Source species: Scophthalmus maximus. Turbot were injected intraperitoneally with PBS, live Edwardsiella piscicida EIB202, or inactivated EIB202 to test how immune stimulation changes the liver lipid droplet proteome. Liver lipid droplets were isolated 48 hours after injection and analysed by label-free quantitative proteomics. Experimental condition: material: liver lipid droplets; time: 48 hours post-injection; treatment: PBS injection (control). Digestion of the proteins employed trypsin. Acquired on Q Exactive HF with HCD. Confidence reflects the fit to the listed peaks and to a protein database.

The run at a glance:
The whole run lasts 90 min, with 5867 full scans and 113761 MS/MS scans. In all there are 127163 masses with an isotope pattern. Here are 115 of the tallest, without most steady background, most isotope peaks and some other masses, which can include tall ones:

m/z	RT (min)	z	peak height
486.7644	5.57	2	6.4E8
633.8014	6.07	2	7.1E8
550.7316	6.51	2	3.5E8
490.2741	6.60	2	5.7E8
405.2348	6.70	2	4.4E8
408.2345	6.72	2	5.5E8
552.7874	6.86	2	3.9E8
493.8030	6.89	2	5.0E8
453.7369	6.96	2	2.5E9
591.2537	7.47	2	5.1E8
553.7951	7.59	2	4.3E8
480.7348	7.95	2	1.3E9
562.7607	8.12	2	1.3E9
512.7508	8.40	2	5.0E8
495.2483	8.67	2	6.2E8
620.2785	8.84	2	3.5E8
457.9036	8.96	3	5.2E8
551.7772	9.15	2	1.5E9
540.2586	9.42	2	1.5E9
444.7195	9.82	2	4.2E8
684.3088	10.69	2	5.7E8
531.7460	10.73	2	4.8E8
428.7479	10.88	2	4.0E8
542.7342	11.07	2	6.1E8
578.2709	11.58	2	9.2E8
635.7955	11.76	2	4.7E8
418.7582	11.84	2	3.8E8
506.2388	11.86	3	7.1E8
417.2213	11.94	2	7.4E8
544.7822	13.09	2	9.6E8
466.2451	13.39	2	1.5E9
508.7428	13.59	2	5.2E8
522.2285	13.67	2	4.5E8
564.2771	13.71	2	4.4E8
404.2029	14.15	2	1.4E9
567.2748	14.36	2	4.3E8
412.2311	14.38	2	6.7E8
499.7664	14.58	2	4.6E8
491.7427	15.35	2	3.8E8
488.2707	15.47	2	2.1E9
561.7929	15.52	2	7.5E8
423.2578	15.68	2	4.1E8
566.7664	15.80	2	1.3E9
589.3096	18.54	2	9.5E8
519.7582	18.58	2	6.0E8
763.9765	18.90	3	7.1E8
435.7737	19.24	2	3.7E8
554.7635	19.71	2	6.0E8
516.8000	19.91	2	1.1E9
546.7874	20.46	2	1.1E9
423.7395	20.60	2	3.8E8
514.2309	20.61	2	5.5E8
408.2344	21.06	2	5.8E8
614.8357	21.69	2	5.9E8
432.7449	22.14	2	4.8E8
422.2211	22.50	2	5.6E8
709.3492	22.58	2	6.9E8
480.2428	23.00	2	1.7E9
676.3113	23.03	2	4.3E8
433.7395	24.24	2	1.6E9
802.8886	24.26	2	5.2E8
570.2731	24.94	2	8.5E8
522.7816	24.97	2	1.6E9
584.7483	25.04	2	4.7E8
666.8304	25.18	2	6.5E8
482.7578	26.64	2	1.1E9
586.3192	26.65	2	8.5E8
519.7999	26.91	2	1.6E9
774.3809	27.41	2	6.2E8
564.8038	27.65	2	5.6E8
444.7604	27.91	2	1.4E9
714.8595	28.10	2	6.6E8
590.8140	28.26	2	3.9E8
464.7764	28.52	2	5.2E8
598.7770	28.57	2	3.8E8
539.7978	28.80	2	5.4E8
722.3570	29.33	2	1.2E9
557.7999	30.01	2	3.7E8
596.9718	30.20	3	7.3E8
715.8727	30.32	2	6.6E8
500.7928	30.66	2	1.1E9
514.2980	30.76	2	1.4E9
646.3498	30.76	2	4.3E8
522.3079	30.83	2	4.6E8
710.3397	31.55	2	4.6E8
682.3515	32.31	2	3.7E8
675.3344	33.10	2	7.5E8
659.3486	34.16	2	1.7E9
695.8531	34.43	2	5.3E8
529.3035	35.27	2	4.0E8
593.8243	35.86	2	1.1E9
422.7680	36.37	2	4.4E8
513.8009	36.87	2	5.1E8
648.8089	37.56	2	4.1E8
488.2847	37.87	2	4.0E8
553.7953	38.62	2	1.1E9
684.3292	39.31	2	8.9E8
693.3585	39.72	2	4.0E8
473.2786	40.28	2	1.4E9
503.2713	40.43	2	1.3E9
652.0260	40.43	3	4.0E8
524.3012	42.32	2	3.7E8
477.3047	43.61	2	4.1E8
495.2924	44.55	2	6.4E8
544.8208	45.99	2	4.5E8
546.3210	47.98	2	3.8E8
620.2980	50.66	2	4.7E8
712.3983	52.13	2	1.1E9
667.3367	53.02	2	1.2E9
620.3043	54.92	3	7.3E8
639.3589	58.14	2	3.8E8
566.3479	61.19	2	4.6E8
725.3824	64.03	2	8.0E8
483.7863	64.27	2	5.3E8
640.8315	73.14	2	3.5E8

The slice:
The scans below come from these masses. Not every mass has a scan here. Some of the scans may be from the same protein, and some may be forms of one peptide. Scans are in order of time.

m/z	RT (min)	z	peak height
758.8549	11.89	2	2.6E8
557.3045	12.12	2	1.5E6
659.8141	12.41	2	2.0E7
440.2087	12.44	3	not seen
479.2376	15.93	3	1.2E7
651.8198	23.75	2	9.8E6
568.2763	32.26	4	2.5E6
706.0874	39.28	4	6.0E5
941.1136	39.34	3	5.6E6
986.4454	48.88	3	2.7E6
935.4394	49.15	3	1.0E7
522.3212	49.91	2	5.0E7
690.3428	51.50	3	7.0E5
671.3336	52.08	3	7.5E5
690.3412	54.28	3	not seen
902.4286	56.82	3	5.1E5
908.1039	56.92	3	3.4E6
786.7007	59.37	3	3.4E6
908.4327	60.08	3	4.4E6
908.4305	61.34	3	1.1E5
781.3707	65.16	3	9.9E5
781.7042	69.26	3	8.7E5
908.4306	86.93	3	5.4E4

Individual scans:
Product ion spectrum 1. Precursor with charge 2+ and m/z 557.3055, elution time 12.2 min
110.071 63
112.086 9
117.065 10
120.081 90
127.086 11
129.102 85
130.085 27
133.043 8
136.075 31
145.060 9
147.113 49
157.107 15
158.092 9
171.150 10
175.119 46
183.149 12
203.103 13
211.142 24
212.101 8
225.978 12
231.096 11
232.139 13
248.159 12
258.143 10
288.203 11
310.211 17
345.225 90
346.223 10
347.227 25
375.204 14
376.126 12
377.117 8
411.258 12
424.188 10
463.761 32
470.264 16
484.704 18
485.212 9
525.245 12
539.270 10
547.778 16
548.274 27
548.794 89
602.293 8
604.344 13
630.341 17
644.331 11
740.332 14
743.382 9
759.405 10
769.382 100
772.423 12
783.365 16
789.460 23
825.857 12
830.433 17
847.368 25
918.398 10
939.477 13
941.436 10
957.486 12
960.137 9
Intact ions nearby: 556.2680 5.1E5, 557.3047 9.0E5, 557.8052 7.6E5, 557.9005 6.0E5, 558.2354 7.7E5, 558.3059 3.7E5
Peak identities:
y1 +R	175.119
y2 +G	232.139
y3 +L	345.225
y6 +PSD	644.331
y9 +EAL	957.486
b4	470.264
b7 +PSD	769.382
b9 +LG	939.477
y1-H2O	157.107
y1-NH3	158.092
parent-NH3²⁺	548.794
imm(R-NH3)	112.086
First choice: REALPSDLGR
Assignment confidence: confident
Protein: Spectrin beta chain (F2P81_008765, A0A6A4T577)

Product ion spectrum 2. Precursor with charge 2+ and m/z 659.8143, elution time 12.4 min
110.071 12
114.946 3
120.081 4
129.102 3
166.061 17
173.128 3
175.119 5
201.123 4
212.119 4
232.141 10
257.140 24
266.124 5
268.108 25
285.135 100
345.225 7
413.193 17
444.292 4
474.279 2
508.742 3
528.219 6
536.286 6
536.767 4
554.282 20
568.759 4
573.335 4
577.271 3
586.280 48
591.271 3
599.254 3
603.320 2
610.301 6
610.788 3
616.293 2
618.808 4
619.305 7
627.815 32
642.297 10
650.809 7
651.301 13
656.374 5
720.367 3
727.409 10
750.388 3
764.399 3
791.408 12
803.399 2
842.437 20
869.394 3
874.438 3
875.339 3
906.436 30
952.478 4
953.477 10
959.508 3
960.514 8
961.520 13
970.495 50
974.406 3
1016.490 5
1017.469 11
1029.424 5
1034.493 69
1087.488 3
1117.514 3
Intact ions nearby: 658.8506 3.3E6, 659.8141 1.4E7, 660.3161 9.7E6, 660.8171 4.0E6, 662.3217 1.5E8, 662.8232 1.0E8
Peak identities:
y1 +R	175.119
y2 +G	232.141
y3 +L	345.225
y4 +V	444.292
y5 +E	573.335
y6 +M[+15.9949]	720.367
y7 +A	791.408
y8 +D	906.436
y9 +Q	1034.493
y10²⁺ +H	586.280
b2 +FH	285.135
b3 +Q	413.193
b4 +D	528.219
b5 +A	599.254
b7 +M[+15.9949]E	875.339
b8 +V	974.406
b9 +L	1087.488
y6-CH4SO	656.374
y7-CH4SO	727.409
y8-CH4SO	842.437
y9-CH4SO	970.495
y9-H2O	1016.490
y9-NH3	1017.469
y9-H2O²⁺	508.742
y10-CH4SO²⁺	554.282
y10-H2O²⁺	577.271
a2	257.140
parent-CH4SO²⁺	627.815
parent-H2O²⁺	650.809
parent-NH3²⁺	651.301
HQ internal	266.124
imm(H)	110.071
imm(F)	120.081
First choice: FHQDAM[+15.9949]EVLGR
Assignment confidence: confident
Protein: Spectrin beta chain (F2P81_008765, A0A6A4T577)

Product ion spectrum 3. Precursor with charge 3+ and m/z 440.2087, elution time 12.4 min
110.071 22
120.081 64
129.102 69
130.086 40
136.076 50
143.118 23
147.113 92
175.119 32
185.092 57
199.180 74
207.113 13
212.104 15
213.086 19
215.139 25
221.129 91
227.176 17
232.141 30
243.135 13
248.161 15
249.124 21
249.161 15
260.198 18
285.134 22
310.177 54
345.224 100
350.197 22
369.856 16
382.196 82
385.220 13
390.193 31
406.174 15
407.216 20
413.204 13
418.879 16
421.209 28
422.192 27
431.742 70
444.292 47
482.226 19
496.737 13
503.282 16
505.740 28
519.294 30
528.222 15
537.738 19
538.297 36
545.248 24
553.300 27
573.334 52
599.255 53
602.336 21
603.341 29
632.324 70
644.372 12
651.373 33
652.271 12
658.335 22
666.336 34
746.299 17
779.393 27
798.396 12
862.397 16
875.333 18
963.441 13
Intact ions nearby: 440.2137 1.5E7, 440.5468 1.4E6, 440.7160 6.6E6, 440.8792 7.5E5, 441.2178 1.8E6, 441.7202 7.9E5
Same neutral mass as scan 2, in a different charge state and at about the same time. The peaks in common include that scan's b4, b5, b7, y1, y2, y3, y4 and y5.
Peak identities:
y1 +R	175.119
y2 +G	232.141
y3 +L	345.224
y4 +V	444.292
y5 +E	573.334
b2 +FH	285.134
b4 +QD	528.222
b5 +A	599.255
b6 +M[+15.9949]	746.299
b7 +E	875.333
parent-CH4SO³⁺	418.879
imm(H)	110.071
imm(F)	120.081
First choice: FHQDAM[+15.9949]EVLGR
Assignment confidence: probable
Protein: Spectrin beta chain (F2P81_008765, A0A6A4T577)
Another precursor seems to contribute: LLETGM[+15.9949]LC[+57.0215]HTK (3+, m/z 440.22): y1 147.113, b2 227.176, y2 248.161, y3 385.220, y4 545.248, y5 658.335, y8 963.441

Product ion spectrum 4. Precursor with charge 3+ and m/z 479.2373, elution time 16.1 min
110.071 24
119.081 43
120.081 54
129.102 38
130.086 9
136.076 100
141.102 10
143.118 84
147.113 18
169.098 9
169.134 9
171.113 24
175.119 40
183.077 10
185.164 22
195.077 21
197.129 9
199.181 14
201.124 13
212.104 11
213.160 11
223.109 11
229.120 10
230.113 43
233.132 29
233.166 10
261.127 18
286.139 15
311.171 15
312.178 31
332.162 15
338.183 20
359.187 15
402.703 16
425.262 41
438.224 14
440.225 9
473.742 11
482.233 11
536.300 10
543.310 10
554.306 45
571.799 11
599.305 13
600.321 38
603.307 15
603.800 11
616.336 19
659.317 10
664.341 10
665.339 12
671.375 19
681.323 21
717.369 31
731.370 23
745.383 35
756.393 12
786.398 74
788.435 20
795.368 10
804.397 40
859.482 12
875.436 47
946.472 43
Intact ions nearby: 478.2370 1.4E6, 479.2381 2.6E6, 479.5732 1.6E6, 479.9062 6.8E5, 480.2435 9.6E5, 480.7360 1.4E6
Peak identities:
y1 +R	175.119
y2 +H	312.178
y3 +L	425.262
y4 +E	554.306
y5 +Y	717.369
y5²⁺	359.187
y6 +S	804.397
y6²⁺	402.703
y7 +A	875.436
y7²⁺	438.224
y8 +A	946.472
y8²⁺	473.742
y10²⁺ +M[+15.9949]L	603.800
b2 +TQ	230.113
y10-CH4SO²⁺	571.799
y11-NH3²⁺	659.317
b2-H2O	212.104
M[+15.9949]L-CO internal	233.132
M[+15.9949]L internal	261.127
M[+15.9949]LA internal	332.162
imm(H)	110.071
imm(Y)	136.076
First choice: TQM[+15.9949]LAASYELHR
Assignment confidence: confident
Protein: Spectrin beta chain (F2P81_008765, A0A6A4T577)
Another precursor seems to contribute: GIDAGPEGLK (2+, m/z 478.76): y1 147.113, b2 171.113, b3 286.139, y5 543.310, y7 671.375, y8 786.398

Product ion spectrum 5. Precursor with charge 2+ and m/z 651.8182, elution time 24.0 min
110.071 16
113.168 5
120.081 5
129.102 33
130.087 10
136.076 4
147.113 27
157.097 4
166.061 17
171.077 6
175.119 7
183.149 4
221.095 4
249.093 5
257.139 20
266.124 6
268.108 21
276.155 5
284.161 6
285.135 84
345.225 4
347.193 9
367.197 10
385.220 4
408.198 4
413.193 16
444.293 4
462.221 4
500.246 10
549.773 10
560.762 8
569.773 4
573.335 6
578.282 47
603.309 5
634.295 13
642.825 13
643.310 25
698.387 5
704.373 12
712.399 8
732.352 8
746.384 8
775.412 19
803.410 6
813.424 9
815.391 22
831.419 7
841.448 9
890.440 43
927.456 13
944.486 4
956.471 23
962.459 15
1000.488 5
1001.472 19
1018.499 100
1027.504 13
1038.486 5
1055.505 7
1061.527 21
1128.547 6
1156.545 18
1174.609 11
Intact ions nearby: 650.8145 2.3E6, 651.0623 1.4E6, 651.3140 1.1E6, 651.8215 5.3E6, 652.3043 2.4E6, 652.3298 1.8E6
Relative to scan 3, this peptide measures about 15.98 Da lighter. Recurring here: scan 3's b2, y1, y3, y4 and y5.
Peak identities:
y1 +R	175.119
y3 +LG	345.225
y4 +V	444.293
y5 +E	573.335
y6 +M	704.373
y7 +A	775.412
y8 +D	890.440
y9 +Q	1018.499
y10²⁺ +H	578.282
b2 +FH	285.135
b3 +Q	413.193
y9-H2O	1000.488
y9-NH3	1001.472
y10-NH3²⁺	569.773
a2	257.139
HQ internal	266.124
imm(H)	110.071
imm(F)	120.081
First choice: FHQDAMEVLGR
Assignment confidence: confident
Protein: Spectrin beta chain (F2P81_008765, A0A6A4T577)
Another precursor seems to contribute: RLDDVLEDAEK (2+, m/z 651.83): y1 147.113, y2 276.155, y3 347.193, b3 385.220, y4 462.221, b4 500.246, b6 712.399, y7 803.410, b8 956.471, b9 1027.504, b10 1156.545

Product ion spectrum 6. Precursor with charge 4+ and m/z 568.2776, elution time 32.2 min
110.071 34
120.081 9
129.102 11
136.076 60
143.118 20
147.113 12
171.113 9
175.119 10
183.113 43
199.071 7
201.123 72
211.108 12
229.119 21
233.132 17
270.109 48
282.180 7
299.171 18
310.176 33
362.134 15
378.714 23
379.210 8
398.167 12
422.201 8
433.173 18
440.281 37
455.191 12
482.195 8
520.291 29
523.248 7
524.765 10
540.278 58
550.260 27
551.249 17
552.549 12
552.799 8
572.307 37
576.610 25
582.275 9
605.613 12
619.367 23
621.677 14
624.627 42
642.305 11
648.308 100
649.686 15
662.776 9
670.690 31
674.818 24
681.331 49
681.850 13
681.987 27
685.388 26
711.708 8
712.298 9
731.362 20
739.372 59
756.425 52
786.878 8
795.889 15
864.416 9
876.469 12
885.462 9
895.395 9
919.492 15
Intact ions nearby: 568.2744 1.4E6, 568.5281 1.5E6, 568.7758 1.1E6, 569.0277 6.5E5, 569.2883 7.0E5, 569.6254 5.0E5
Peak identities:
y1 +R	175.119
y4 +TML	520.291
y5 +V	619.367
y6 +H	756.425
y6²⁺	378.714
y7 +E	885.462
y8²⁺ +Y	524.765
y9²⁺ +D	582.275
y11²⁺ +GQ	674.818
y12²⁺ +L	731.362
y13²⁺ +E	795.889
y14²⁺ +H	864.416
y14³⁺	576.610
y16³⁺ +GS	624.627
y17³⁺ +A	648.308
y18³⁺ +V	681.331
b2 +EV	229.119
b15³⁺	551.249
y13-H2O²⁺	786.878
b2-H2O	211.108
b3-H2O	310.176
a2	201.123
VA-CO internal	143.118
VA internal	171.113
LGQ internal	299.171
imm(H)	110.071
imm(Y)	136.076
First choice: EVVAGSHELGQDYEHVTMLR
Assignment confidence: confident
Protein: Spectrin beta chain (F2P81_008765, A0A6A4T577)

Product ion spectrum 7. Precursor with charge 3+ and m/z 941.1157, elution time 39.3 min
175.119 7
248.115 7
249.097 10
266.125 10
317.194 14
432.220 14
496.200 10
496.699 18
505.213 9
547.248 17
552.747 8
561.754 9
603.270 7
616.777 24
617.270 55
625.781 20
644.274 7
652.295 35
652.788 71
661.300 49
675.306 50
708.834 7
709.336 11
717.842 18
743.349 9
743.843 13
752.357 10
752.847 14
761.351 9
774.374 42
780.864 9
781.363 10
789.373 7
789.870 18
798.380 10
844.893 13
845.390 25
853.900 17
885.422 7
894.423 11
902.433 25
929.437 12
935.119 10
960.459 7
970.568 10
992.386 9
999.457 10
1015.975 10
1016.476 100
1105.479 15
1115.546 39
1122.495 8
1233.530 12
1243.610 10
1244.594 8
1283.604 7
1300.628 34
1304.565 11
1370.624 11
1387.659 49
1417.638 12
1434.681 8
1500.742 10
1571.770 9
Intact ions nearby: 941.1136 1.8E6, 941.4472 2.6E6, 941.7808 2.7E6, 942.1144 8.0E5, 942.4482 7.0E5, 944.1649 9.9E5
Peak identities:
y1 +R	175.119
y3 +AA	317.194
y4 +D	432.220
y5 +D	547.248
y6 +Q	675.306
y7 +V	774.374
y8 +Q	902.433
y9 +N	1016.476
y10 +V	1115.546
y11 +Q	1243.610
y12 +G	1300.628
y13 +S	1387.659
y14 +L	1500.742
y15 +A	1571.770
b2 +QH	266.125
b8²⁺	505.213
b9 +I	1122.495
b9²⁺	561.754
b10²⁺ +Q	625.781
b11²⁺ +A	661.300
b12 +L	1434.681
b12²⁺	717.842
b14²⁺ +SG	789.870
b15²⁺ +Q	853.900
b17²⁺ +VN	960.459
y9-NH3	999.457
y12-NH3	1283.604
y13-NH3	1370.624
b2-H2O	248.115
b2-NH3	249.097
b8-NH3	992.386
b8-H2O²⁺	496.200
b8-NH3²⁺	496.699
b9-NH3	1105.479
b9-H2O²⁺	552.747
b10-NH3	1233.530
b10-H2O²⁺	616.777
b10-NH3²⁺	617.270
b11-NH3	1304.565
b11-H2O²⁺	652.295
b11-NH3²⁺	652.788
b12-H2O²⁺	708.834
b12-NH3²⁺	709.336
b13-H2O²⁺	752.357
b13-NH3²⁺	752.847
b14-H2O²⁺	780.864
b14-NH3²⁺	781.363
b15-H2O²⁺	844.893
b15-NH3²⁺	845.390
b16-H2O²⁺	894.423
b18-NH3²⁺	1015.975
parent-H2O³⁺	935.119
First choice: QHNTFEHDIQALSGQVNQVQDDAAR
Assignment confidence: confident
Protein: Spectrin beta chain (F2P81_008765, A0A6A4T577)

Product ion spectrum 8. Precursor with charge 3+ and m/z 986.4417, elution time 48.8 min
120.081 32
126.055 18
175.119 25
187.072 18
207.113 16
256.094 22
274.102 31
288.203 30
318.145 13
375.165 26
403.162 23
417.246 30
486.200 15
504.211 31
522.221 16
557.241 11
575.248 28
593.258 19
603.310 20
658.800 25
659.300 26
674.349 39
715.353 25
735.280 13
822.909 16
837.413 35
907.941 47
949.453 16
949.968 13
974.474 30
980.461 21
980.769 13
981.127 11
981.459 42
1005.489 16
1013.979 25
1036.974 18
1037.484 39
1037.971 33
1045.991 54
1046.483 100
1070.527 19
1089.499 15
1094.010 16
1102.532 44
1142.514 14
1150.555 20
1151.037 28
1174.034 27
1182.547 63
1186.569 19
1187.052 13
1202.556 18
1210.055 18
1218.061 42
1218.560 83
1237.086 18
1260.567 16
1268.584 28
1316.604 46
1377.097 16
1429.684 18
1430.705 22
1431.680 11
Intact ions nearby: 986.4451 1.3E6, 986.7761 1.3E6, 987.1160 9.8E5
Peak identities:
y1 +R	175.119
y2 +I	288.203
y3 +E	417.246
y5 +AD	603.310
y6 +A	674.349
y7 +Y	837.413
y8 +H	974.474
y10 +NN	1202.556
y11 +N	1316.604
y11²⁺	658.800
y12 +I	1429.684
y12²⁺	715.353
y16²⁺	907.941
y17²⁺ +M[+15.9949]	981.459
y18²⁺ +E	1045.991
y19²⁺ +I	1102.532
y20²⁺ +C[+57.0215]	1182.547
y21²⁺ +A	1218.061
y22²⁺ +T	1268.584
b2 +AD	187.072
b3 +S	274.102
b5 +FT	522.221
b6 +A	593.258
y18-CH4SO²⁺	1013.979
y18-H2O²⁺	1036.974
y18-NH3²⁺	1037.484
y19-CH4SO²⁺	1070.527
y19-NH3²⁺	1094.010
y20-NH3²⁺	1174.034
b3-H2O	256.094
b4-H2O	403.162
b5-H2O	504.211
b6-H2O	575.248
b7-H2O	735.280
imm(F)	120.081
y11²⁺+i	659.300
y18²⁺+i	1046.483
y21²⁺+i	1218.560
First choice: ADSFTAC[+57.0215]IEM[+15.9949]GNTLINNNHYAADEIR at M+1
Assignment confidence: confident
Protein: Spectrin beta chain (F2P81_008765, A0A6A4T577)

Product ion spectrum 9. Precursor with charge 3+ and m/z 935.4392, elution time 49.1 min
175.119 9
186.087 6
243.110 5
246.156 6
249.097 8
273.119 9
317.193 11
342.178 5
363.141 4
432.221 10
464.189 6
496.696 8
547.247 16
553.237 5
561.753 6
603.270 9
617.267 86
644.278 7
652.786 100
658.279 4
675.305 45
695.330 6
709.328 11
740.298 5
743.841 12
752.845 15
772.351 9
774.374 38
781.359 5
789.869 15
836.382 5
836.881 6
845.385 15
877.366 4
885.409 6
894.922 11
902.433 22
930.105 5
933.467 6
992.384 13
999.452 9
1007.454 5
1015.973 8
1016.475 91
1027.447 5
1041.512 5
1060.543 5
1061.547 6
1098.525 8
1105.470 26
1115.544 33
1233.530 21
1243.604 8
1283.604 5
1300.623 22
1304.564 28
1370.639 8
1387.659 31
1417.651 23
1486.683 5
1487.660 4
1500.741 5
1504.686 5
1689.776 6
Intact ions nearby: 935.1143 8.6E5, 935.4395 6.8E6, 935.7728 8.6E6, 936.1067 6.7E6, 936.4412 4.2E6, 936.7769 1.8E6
Compared with scan 7, the neutral mass is about 17.03 Da lighter. Shared peaks include that scan's y7, y8, y9, y10, y11, y12, y13 and y14. Moved by the same mass, divided by the ion's charge: scan 7's b2 to 249.097, b8²⁺ to 496.696, b9 to 1105.470, b9²⁺ to 553.237, b10²⁺ to 617.267.
Peak identities:
y1 +R	175.119
y2 +A	246.156
y3 +A	317.193
y4 +D	432.221
y5 +D	547.247
y6 +Q	675.305
y7 +V	774.374
y8 +Q	902.433
y9 +N	1016.475
y10 +V	1115.544
y11 +Q	1243.604
y12 +G	1300.623
y13 +S	1387.659
y14 +L	1500.741
b2 +[-17.0265]-QH	249.097
b3 +N	363.141
b4 +T	464.189
b6 +FE	740.298
b7 +H	877.366
b8 +D	992.384
b8²⁺	496.696
b9 +I	1105.470
b9²⁺	553.237
b10 +Q	1233.530
b10²⁺	617.267
b11 +A	1304.564
b11²⁺	652.786
b12 +L	1417.651
b12²⁺	709.328
b13 +S	1504.686
b13²⁺	752.845
b14²⁺ +G	781.359
b15 +Q	1689.776
b15²⁺	845.385
b16²⁺ +V	894.922
b18²⁺ +NQ	1015.973
y6-NH3	658.279
y8-NH3	885.409
y9-NH3	999.452
y10-NH3	1098.525
y12-NH3	1283.604
y13-NH3	1370.639
b11-NH3²⁺	644.278
b13-H2O	1486.683
b13-NH3	1487.660
b13-H2O²⁺	743.841
b14-H2O²⁺	772.351
b15-H2O²⁺	836.382
b18-NH3²⁺	1007.454
GQ internal	186.087
NQ internal	243.110
SGQ internal	273.119
QVN internal	342.178
b15-H2O²⁺+i	836.881
First choice: [-17.0265]-QHNTFEHDIQALSGQVNQVQDDAAR
Assignment confidence: confident
Protein: Spectrin beta chain (F2P81_008765, A0A6A4T577)

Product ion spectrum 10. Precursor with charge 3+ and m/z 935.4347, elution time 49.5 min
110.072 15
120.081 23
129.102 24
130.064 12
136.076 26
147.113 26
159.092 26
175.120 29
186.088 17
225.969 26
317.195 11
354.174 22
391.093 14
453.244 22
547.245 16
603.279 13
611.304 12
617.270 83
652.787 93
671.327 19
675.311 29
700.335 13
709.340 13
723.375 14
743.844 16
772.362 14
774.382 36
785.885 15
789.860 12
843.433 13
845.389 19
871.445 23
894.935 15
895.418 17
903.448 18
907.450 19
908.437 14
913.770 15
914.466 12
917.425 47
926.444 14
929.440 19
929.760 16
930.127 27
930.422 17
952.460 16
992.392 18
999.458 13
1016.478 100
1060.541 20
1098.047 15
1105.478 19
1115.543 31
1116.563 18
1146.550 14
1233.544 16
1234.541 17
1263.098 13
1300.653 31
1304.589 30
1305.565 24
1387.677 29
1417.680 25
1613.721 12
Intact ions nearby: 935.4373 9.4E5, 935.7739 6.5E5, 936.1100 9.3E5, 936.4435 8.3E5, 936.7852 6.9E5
Same precursor as scan 9 and at about the same time. Shared peaks include that scan's y1, y3, y5, y6, y7, y9, y10 and y13.
Peak identities:
y1 +R	175.120
y3 +AA	317.195
y5 +DD	547.245
y6 +Q	675.311
y7 +V	774.382
y9 +NQ	1016.478
y10 +V	1115.543
y12 +GQ	1300.653
y13 +S	1387.677
b8	992.392
b9 +I	1105.478
b10 +Q	1233.544
b10²⁺	617.270
b11 +A	1304.589
b11²⁺	652.787
b12 +L	1417.680
b12²⁺	709.340
b15²⁺ +SGQ	845.389
b16²⁺ +V	894.935
y9-NH3	999.458
b12-H2O²⁺	700.335
b13-H2O²⁺	743.844
b14-H2O²⁺	772.362
parent-H2O³⁺	929.440
parent-NH3³⁺	929.760
GQ internal	186.088
imm(H)	110.072
imm(F)	120.081
b10+i	1234.541
First choice: [-17.0265]-QHNTFEHDIQALSGQVNQVQDDAAR
Assignment confidence: confident
Protein: Spectrin beta chain (F2P81_008765, A0A6A4T577)

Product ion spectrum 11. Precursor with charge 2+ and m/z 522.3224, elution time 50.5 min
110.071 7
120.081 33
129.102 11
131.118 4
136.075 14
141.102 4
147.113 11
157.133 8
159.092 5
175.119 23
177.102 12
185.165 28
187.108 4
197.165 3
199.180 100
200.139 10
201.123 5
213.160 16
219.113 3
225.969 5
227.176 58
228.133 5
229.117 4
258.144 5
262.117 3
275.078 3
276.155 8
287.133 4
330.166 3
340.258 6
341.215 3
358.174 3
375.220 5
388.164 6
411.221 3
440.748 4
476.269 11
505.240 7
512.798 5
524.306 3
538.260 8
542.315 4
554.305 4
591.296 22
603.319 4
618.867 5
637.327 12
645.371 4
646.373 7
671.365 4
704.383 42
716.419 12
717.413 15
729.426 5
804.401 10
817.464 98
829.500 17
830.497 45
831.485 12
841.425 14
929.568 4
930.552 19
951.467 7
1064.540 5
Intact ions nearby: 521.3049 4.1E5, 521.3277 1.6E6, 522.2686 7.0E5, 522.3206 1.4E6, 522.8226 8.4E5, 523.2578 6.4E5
Peak identities:
y1 +K	147.113
y2 +E	276.155
y3 +V	375.220
y4 +T	476.269
y5 +D	591.296
y6 +L	704.383
y7 +L	817.464
y8 +L	930.552
b2 +LL	227.176
b3 +L	340.258
y1-H2O	129.102
y2-H2O	258.144
a2	199.180
TV internal	201.123
LD internal	229.117
LDT internal	330.166
First choice: LLLLDTVEK
Assignment confidence: confident
Protein: Spectrin beta chain (F2P81_008765, A0A6A4T577)

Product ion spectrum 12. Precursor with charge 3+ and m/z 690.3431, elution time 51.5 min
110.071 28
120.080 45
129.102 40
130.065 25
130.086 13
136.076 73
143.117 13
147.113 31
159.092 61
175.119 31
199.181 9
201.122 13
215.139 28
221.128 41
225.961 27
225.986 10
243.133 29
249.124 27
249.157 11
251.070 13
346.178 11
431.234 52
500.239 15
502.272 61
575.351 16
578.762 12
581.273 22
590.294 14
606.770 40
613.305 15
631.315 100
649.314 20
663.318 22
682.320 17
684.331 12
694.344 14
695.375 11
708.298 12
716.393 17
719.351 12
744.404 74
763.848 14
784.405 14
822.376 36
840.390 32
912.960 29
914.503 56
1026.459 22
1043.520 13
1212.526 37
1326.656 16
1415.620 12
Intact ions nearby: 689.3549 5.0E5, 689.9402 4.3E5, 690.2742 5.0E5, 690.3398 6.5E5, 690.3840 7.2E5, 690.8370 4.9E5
Peak identities:
y1 +R	175.119
y4 +GQA	431.234
y5 +A	502.272
y6 +E	631.315
y7 +L	744.404
y9 +GL	914.503
y13²⁺	694.344
b5	581.273
b6 +T	682.320
b8 +SA	840.390
b9 +W	1026.459
b11 +EG	1212.526
b11²⁺	606.770
b12²⁺ +L	663.318
y6-H2O	613.305
b8-H2O	822.376
parent-H2O³⁺	684.331
VT internal	201.122
LE-CO internal	215.139
LE internal	243.133
imm(H)	110.071
imm(W)	159.092
First choice: SEH[+57.0215]AVTSAWEGLLEAGQAR
Assignment confidence: possible
Other possibilities: SE[+57.0215]HAVTSAWEGLLEAGQAR [unlikely]
Protein: Spectrin beta chain (F2P81_008765, A0A6A4T577), if the peptide is right

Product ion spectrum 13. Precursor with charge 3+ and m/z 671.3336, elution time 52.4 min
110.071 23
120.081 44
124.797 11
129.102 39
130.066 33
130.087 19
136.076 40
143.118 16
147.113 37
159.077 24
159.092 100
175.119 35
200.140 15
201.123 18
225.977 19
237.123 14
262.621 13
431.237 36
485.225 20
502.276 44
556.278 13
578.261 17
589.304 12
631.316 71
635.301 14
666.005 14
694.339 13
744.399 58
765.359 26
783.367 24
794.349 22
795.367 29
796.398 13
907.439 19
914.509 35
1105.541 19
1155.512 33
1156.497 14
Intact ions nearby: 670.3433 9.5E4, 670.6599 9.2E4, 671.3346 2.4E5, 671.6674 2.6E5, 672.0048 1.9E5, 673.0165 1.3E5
Peak identities:
y1 +R	175.119
y4 +GQA	431.237
y5 +A	502.276
y6 +E	631.316
y7 +L	744.399
y9 +GL	914.509
b8	783.367
b9²⁺ +W	485.225
b11 +EG	1155.512
b11²⁺	578.261
b8-H2O	765.359
SA internal	159.077
VT internal	201.123
imm(H)	110.071
imm(W)	159.092
First choice: SEHAVTSAWEGLLEAGQAR
Assignment confidence: confident
Protein: Spectrin beta chain (F2P81_008765, A0A6A4T577)

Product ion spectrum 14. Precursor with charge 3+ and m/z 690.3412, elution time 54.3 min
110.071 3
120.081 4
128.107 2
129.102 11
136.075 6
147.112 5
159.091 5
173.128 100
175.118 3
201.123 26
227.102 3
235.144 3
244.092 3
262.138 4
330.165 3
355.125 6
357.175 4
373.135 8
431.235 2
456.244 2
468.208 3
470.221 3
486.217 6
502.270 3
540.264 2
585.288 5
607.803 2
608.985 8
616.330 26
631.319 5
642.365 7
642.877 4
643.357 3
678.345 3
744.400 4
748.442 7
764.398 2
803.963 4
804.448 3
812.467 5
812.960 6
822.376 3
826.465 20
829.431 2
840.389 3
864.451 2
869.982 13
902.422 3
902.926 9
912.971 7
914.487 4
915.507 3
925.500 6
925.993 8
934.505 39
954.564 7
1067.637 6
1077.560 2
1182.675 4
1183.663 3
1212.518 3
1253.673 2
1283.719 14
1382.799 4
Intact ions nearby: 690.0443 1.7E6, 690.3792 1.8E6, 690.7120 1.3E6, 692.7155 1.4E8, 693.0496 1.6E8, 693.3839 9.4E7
Peak identities:
y1 +R	175.118
y4 +GQA	431.235
y5 +A	502.270
y6 +E	631.319
y7 +L	744.400
y9 +GL	914.487
b8	840.389
b11 +WEG	1212.518
b8-H2O	822.376
imm(H)	110.071
imm(W)	159.091
First choice: [+57.0215]-SEHAVTSAWEGLLEAGQAR
Assignment confidence: unlikely
Other possibilities: SEH[+57.0215]AVTSAWEGLLEAGQAR [unlikely]
Protein: Spectrin beta chain (F2P81_008765, A0A6A4T577), if the peptide is right

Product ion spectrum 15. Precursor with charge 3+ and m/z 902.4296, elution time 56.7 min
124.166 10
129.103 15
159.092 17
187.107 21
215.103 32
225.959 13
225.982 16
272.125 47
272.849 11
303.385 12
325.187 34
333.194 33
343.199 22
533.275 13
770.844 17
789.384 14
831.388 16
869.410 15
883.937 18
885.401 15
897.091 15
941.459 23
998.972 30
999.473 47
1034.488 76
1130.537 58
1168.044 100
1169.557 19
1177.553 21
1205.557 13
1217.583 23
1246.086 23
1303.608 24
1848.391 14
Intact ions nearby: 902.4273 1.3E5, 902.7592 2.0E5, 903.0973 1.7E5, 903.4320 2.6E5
Peak identities:
y2 +WK	333.194
y4 +AE	533.275
y10	1130.537
y14²⁺	770.844
y16²⁺ +LI	883.937
y17²⁺ +D	941.459
y18²⁺ +D	998.972
y19²⁺ +A	1034.488
y22²⁺ +N[-17.0265]GL	1168.044
y23²⁺ +V	1217.583
y24²⁺ +G	1246.086
y25²⁺ +D	1303.608
y25³⁺	869.410
b2 +VD	215.103
b3 +G	272.125
y1-H2O	129.103
a2	187.107
imm(W)	159.092
y18²⁺+i	999.473
First choice: VDGVN[-17.0265]GLADDLIESGHPENASVAEWK
Assignment confidence: possible
Protein: Spectrin beta chain (F2P81_008765, A0A6A4T577), if the peptide is right

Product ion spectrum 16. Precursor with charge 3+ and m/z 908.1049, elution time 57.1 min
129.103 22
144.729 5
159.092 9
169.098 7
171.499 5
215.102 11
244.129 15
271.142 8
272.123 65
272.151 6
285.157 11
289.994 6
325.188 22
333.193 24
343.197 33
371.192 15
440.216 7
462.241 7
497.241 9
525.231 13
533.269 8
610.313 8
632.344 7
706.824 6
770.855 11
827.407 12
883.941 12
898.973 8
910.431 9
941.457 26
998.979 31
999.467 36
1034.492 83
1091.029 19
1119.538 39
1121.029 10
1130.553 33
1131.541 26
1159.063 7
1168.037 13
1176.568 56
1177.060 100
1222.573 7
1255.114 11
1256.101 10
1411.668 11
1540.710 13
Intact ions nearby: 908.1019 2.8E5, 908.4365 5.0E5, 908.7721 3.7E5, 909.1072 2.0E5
Peak identities:
y2 +WK	333.193
y3 +E	462.241
y4 +A	533.269
y5 +V	632.344
y10	1130.553
y13 +SGH	1411.668
y14 +E	1540.710
y14²⁺	770.855
y15²⁺ +I	827.407
y16²⁺ +L	883.941
y17²⁺ +D	941.457
y18²⁺ +D	998.979
y19²⁺ +A	1034.492
y20²⁺ +L	1091.029
y21²⁺ +G	1119.538
y22²⁺ +N	1176.568
b2 +VD	215.102
b3 +G	272.123
b4 +V	371.192
y1-H2O	129.103
y22-NH3²⁺	1168.037
b6-NH3	525.231
a3	244.129
a4	343.197
GVN internal	271.142
NGL internal	285.157
imm(W)	159.092
y22²⁺+i	1177.060
First choice: VDGVNGLADDLIESGHPENASVAEWK
Assignment confidence: confident
Protein: Spectrin beta chain (F2P81_008765, A0A6A4T577)

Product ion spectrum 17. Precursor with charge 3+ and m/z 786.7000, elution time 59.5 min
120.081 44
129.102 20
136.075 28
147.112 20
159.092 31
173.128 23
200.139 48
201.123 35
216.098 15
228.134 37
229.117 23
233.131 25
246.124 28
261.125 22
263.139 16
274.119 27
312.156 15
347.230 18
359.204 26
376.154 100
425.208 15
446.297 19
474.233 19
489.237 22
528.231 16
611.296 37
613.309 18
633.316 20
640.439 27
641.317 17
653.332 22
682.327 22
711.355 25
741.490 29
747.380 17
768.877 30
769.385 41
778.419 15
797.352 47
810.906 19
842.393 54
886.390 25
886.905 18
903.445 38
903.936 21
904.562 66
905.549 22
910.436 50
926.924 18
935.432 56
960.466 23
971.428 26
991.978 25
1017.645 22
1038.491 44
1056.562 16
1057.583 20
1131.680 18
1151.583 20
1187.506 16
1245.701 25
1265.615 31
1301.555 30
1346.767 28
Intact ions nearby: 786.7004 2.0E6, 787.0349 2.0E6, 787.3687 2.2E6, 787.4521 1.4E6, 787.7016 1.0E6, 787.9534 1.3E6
Peak identities:
y3 +SPR	359.204
y4 +D	474.233
y5 +H	611.296
y6 +A	682.327
y7 +D	797.352
y8 +I	910.436
y9 +Q	1038.491
y10 +L	1151.583
y11 +N	1265.615
y11²⁺	633.316
y13²⁺ +GV	711.355
y14²⁺ +D	768.877
y15²⁺ +M[+15.9949]	842.393
y16²⁺ +W	935.432
y17²⁺ +L	991.978
b2 +DL	229.117
b3 +M[+15.9949]	376.154
b4 +L	489.237
y16-NH3²⁺	926.924
b3-CH4SO	312.156
a2	201.123
LM[+15.9949]-CO internal	233.131
LM[+15.9949] internal	261.125
imm(W)	159.092
y14²⁺+i	769.385
First choice: DLM[+15.9949]LWM[+15.9949]DGVNLQIDAHDSPR
Assignment confidence: confident
Protein: Spectrin beta chain (F2P81_008765, A0A6A4T577)
Another precursor seems to contribute: NLTNNLYTPIVALK (2+, m/z 787.45): y1 147.112, b2 228.134, y6 640.439, y7 741.490, y10 1131.680, y12 1346.767

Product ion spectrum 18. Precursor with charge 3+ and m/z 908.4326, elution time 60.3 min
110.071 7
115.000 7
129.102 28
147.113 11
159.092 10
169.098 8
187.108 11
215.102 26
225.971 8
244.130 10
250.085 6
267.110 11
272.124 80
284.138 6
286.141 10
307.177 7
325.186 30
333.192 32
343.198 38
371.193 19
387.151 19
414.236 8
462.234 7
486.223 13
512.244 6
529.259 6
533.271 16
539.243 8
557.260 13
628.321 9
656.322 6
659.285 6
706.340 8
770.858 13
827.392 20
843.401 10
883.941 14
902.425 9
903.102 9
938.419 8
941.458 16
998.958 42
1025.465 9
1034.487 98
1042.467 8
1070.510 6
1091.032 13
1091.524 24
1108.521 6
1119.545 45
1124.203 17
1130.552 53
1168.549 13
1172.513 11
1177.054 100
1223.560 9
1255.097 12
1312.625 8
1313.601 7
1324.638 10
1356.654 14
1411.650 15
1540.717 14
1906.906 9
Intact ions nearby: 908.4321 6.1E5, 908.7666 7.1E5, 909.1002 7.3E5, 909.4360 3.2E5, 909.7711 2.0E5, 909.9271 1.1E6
Against scan 16, this peptide measures about 0.98 Da heavier. Recurring here: scan 16's y14²⁺, y15²⁺, y16²⁺, y17²⁺, y18²⁺, y19²⁺, y20²⁺ and y21²⁺. Shifted by that mass, divided by the ion's charge: scan 16's y22²⁺ to 1177.054.
Peak identities:
y1 +K	147.113
y2 +W	333.192
y3 +E	462.234
y4 +A	533.271
y10	1130.552
y12 +GH	1324.638
y13 +S	1411.650
y13²⁺	706.340
y14 +E	1540.717
y14²⁺	770.858
y15²⁺ +I	827.392
y16²⁺ +L	883.941
y17²⁺ +D	941.458
y18²⁺ +D	998.958
y19²⁺ +A	1034.487
y20²⁺ +L	1091.032
y21²⁺ +G	1119.545
y22²⁺ +N[+0.9840]	1177.054
y24²⁺ +GV	1255.097
b2 +VD	215.102
b3 +G	272.124
b4 +V	371.193
b5 +N[+0.9840]	486.223
b7 +GL	656.322
b11	1070.510
b13 +IE	1312.625
y1-H2O	129.102
y10-NH3²⁺	557.260
y19-H2O²⁺	1025.465
y22-NH3²⁺	1168.549
a2	187.108
a3	244.130
a4	343.198
parent-H2O³⁺	902.425
N[+0.9840]GL internal	286.141
DGVN[+0.9840] internal	387.151
imm(H)	110.071
imm(W)	159.092
First choice: VDGVN[+0.9840]GLADDLIESGHPENASVAEWK
Assignment confidence: confident
Protein: Spectrin beta chain (F2P81_008765, A0A6A4T577)

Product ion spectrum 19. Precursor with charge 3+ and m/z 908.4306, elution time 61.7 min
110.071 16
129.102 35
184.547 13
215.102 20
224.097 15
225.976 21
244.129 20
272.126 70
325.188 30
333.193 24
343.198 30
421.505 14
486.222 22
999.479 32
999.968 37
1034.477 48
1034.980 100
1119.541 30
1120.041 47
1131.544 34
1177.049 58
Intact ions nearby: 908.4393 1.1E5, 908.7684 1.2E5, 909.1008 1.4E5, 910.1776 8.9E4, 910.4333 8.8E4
The same precursor as scan 18. A modification may sit on another residue here, which would move the fragments between the two sites. Shared peaks include that scan's b2, b3, y2 and y22²⁺.
Peak identities:
y2 +WK	333.193
y9	1034.477
y10 +P	1131.544
y19²⁺	1034.980
y21²⁺ +GL	1120.041
y22²⁺ +N	1177.049
b2 +VD	215.102
b3 +G	272.126
y1-H2O	129.102
a3	244.129
imm(H)	110.071
First choice: VDGVNGLADDLIESGHPEN[+0.9840]ASVAEWK
Assignment confidence: possible
Other possibilities: VDGVN[+0.9840]GLADDLIESGHPENASVAEWK [unlikely]
Protein: Spectrin beta chain (F2P81_008765, A0A6A4T577), if the peptide is right

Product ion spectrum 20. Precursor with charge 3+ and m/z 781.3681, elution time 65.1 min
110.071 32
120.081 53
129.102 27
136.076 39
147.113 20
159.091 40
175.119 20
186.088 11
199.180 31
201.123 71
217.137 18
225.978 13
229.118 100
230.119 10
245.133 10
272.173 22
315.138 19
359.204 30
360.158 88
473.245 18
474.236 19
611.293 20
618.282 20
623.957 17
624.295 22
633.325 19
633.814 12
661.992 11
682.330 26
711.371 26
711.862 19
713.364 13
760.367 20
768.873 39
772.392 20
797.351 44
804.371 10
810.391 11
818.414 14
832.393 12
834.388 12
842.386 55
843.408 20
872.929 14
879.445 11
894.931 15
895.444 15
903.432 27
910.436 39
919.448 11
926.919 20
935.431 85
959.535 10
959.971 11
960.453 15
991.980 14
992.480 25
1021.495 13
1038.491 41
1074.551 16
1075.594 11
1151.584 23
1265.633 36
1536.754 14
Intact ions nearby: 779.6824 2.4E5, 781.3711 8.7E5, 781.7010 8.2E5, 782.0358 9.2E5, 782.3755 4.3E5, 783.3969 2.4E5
Against scan 17, this peptide measures about 16.00 Da lighter. Shared peaks include scan 17's y10, y11, y11²⁺, y13²⁺, y14²⁺, y15²⁺, y16²⁺ and y17²⁺. Shifted by that mass: that scan's b3 to 360.158, b4 to 473.245.
Peak identities:
y1 +R	175.119
y2 +P	272.173
y3 +S	359.204
y4 +D	474.236
y5 +H	611.293
y6 +A	682.330
y7 +D	797.351
y8 +I	910.436
y9 +Q	1038.491
y10 +L	1151.584
y11 +N	1265.633
y11²⁺	633.325
y13²⁺ +GV	711.371
y14 +D	1536.754
y14²⁺	768.873
y15²⁺ +M[+15.9949]	842.386
y16²⁺ +W	935.431
y17²⁺ +L	991.980
b2 +DL	229.118
b3 +M	360.158
b4 +L	473.245
y14-NH3²⁺	760.367
y15-CH4SO²⁺	810.391
y16-CH4SO²⁺	903.432
y16-NH3²⁺	926.919
y17-CH4SO²⁺	959.971
a2	201.123
LM-CO internal	217.137
LM internal	245.133
imm(H)	110.071
imm(W)	159.091
y17²⁺+i	992.480
First choice: DLMLWM[+15.9949]DGVNLQIDAHDSPR
Assignment confidence: confident
Protein: Spectrin beta chain (F2P81_008765, A0A6A4T577)

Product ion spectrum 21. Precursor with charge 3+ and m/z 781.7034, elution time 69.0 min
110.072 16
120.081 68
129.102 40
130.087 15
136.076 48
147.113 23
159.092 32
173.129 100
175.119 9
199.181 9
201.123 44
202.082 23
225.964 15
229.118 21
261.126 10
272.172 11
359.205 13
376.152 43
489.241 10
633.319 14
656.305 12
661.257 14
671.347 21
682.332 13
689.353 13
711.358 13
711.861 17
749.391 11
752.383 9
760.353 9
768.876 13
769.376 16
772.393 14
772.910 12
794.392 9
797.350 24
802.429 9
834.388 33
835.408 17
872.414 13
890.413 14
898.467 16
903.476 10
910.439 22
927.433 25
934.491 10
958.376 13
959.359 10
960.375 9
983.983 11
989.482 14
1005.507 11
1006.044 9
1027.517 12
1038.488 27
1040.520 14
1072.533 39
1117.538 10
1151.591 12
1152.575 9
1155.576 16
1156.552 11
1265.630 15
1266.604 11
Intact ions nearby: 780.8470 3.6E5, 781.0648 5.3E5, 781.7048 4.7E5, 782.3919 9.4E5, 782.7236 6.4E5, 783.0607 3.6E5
Peak identities:
y1 +R	175.119
y2 +P	272.172
y3 +S	359.205
y6 +AHD	682.332
y7 +D	797.350
y8 +I	910.439
y9 +Q	1038.488
y10 +L	1151.591
y11 +N	1265.630
y11²⁺	633.319
y13²⁺ +GV	711.358
y14²⁺ +D	768.876
y15²⁺ +M	834.388
y16²⁺ +W	927.433
y17²⁺ +L	983.983
b2 +DL	229.118
b3 +M[+15.9949]	376.152
b4 +L	489.241
y14-NH3²⁺	760.353
a2	201.123
imm(H)	110.072
imm(W)	159.092
y13²⁺+i	711.861
y14²⁺+i	769.376
First choice: DLM[+15.9949]LWMDGVNLQIDAHDSPR at M+1
Assignment confidence: confident
Protein: Spectrin beta chain (F2P81_008765, A0A6A4T577)

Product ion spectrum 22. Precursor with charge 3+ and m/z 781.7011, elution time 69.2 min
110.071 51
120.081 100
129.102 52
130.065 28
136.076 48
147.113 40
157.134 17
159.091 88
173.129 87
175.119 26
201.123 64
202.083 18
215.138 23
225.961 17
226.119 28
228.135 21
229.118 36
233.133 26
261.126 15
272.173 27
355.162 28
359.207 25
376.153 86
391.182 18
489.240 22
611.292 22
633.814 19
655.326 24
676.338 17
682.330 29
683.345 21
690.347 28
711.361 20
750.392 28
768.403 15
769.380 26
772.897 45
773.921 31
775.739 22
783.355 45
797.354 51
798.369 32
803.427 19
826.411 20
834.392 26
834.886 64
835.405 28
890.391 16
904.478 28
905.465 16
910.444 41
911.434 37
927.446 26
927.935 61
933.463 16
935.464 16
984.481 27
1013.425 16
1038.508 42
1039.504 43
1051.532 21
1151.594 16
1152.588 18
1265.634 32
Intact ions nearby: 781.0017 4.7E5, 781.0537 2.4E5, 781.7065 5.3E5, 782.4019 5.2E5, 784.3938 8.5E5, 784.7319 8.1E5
Compared with scan 20, the neutral mass is about 1.00 Da heavier. Shared peaks include that scan's y2, y3, y5, y6, y7, y8, y9 and y10. Shifted by that mass, divided by the ion's charge: that scan's y11²⁺ to 633.814, y14²⁺ to 769.380.
Peak identities:
y1 +R	175.119
y2 +P	272.173
y3 +S	359.207
y5 +HD	611.292
y6 +A	682.330
y7 +D	797.354
y8 +I	910.444
y9 +Q	1038.508
y10 +L	1151.594
y11²⁺ +N[+0.9840]	633.814
y12²⁺ +V	683.345
y14²⁺ +DG	769.380
y15²⁺ +M	834.886
y16²⁺ +W	927.935
y17²⁺ +L	984.481
b2 +DL	229.118
b3 +M[+15.9949]	376.153
b4 +L	489.240
a2	201.123
LM[+15.9949]-CO internal	233.133
LM[+15.9949] internal	261.126
imm(H)	110.071
imm(W)	159.091
y9+i	1039.504
y10+i	1152.588
First choice: DLM[+15.9949]LWMDGVN[+0.9840]LQIDAHDSPR
Assignment confidence: likely
Other possibilities: DLM[+15.9949]LWMDGVNLQIDAHDSPR at M+1 [unlikely]
Protein: Spectrin beta chain (F2P81_008765, A0A6A4T577)

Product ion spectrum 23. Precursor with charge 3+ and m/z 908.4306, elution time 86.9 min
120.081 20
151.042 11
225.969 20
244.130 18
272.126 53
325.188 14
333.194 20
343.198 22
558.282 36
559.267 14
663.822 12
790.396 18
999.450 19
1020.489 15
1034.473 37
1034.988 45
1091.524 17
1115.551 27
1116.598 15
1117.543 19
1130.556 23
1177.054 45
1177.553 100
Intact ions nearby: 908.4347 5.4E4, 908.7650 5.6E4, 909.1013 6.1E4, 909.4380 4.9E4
Peak identities:
y2 +WK	333.194
y7	790.396
y10 +PEN	1130.556
y19²⁺	1034.473
y22²⁺ +N[+0.9840]GL	1177.054
b3 +VDG	272.126
a3	244.130
y22²⁺+i	1177.553
First choice: VDGVN[+0.9840]GLADDLIESGHPENASVAEWK
Assignment confidence: unlikely
Other possibilities: VDGVNGLADDLIESGHPEN[+0.9840]ASVAEWK [unlikely]
Protein: Spectrin beta chain (F2P81_008765, A0A6A4T577), if the peptide is right

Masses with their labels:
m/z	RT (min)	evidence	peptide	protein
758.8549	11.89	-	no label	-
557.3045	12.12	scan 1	REALPSDLGR	Spectrin beta chain (A0A6A4T577)
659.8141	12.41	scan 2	FHQDAM[+15.9949]EVLGR	Spectrin beta chain (A0A6A4T577)
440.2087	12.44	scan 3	FHQDAM[+15.9949]EVLGR	Spectrin beta chain (A0A6A4T577)
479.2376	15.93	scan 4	TQM[+15.9949]LAASYELHR	Spectrin beta chain (A0A6A4T577)
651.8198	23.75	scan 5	FHQDAMEVLGR	Spectrin beta chain (A0A6A4T577)
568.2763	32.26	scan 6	EVVAGSHELGQDYEHVTMLR	Spectrin beta chain (A0A6A4T577)
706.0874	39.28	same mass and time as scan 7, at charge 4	QHNTFEHDIQALSGQVNQVQDDAAR	Spectrin beta chain (A0A6A4T577)
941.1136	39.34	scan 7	QHNTFEHDIQALSGQVNQVQDDAAR	Spectrin beta chain (A0A6A4T577)
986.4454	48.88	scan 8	ADSFTAC[+57.0215]IEM[+15.9949]GNTLINNNHYAADEIR at M+1	Spectrin beta chain (A0A6A4T577)
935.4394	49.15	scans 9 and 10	[-17.0265]-QHNTFEHDIQALSGQVNQVQDDAAR	Spectrin beta chain (A0A6A4T577)
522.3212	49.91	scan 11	LLLLDTVEK	Spectrin beta chain (A0A6A4T577)
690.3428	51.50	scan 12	SEH[+57.0215]AVTSAWEGLLEAGQAR (uncertain)	Spectrin beta chain (A0A6A4T577), if the peptide is right
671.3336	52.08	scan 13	SEHAVTSAWEGLLEAGQAR	Spectrin beta chain (A0A6A4T577)
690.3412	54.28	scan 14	[+57.0215]-SEHAVTSAWEGLLEAGQAR (only a guess)	Spectrin beta chain (A0A6A4T577), if the peptide is right
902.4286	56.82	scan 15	VDGVN[-17.0265]GLADDLIESGHPENASVAEWK (only a guess)	Spectrin beta chain (A0A6A4T577), if the peptide is right
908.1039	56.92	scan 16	VDGVNGLADDLIESGHPENASVAEWK	Spectrin beta chain (A0A6A4T577)
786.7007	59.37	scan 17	DLM[+15.9949]LWM[+15.9949]DGVNLQIDAHDSPR	Spectrin beta chain (A0A6A4T577)
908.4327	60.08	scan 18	VDGVN[+0.9840]GLADDLIESGHPENASVAEWK	Spectrin beta chain (A0A6A4T577)
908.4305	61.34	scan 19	VDGVNGLADDLIESGHPEN[+0.9840]ASVAEWK (uncertain)	Spectrin beta chain (A0A6A4T577), if the peptide is right
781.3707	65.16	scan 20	DLMLWM[+15.9949]DGVNLQIDAHDSPR	Spectrin beta chain (A0A6A4T577)
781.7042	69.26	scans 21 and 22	DLM[+15.9949]LWMDGVNLQIDAHDSPR at M+1	Spectrin beta chain (A0A6A4T577)
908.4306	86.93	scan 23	VDGVN[+0.9840]GLADDLIESGHPENASVAEWK (only a guess)	Spectrin beta chain (A0A6A4T577), if the peptide is right

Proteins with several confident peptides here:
- Scans 1, 2, 3, 4, 5, 6, 7, 8, 9, 10, 11, 13, 16, 17, 18, 20, 21 and 22: 10 peptides of Spectrin beta chain (F2P81_008765, A0A6A4T577). These scans cover residues 1778-1797, 1815-1840, 1858-1880, 1885-1894, 1905-1929, 1945-1963, 1965-1973, 1982-2001 and 2024-2049 of its 2411 residues. Scans 12, 14, 15, 19 and 23 may belong here too.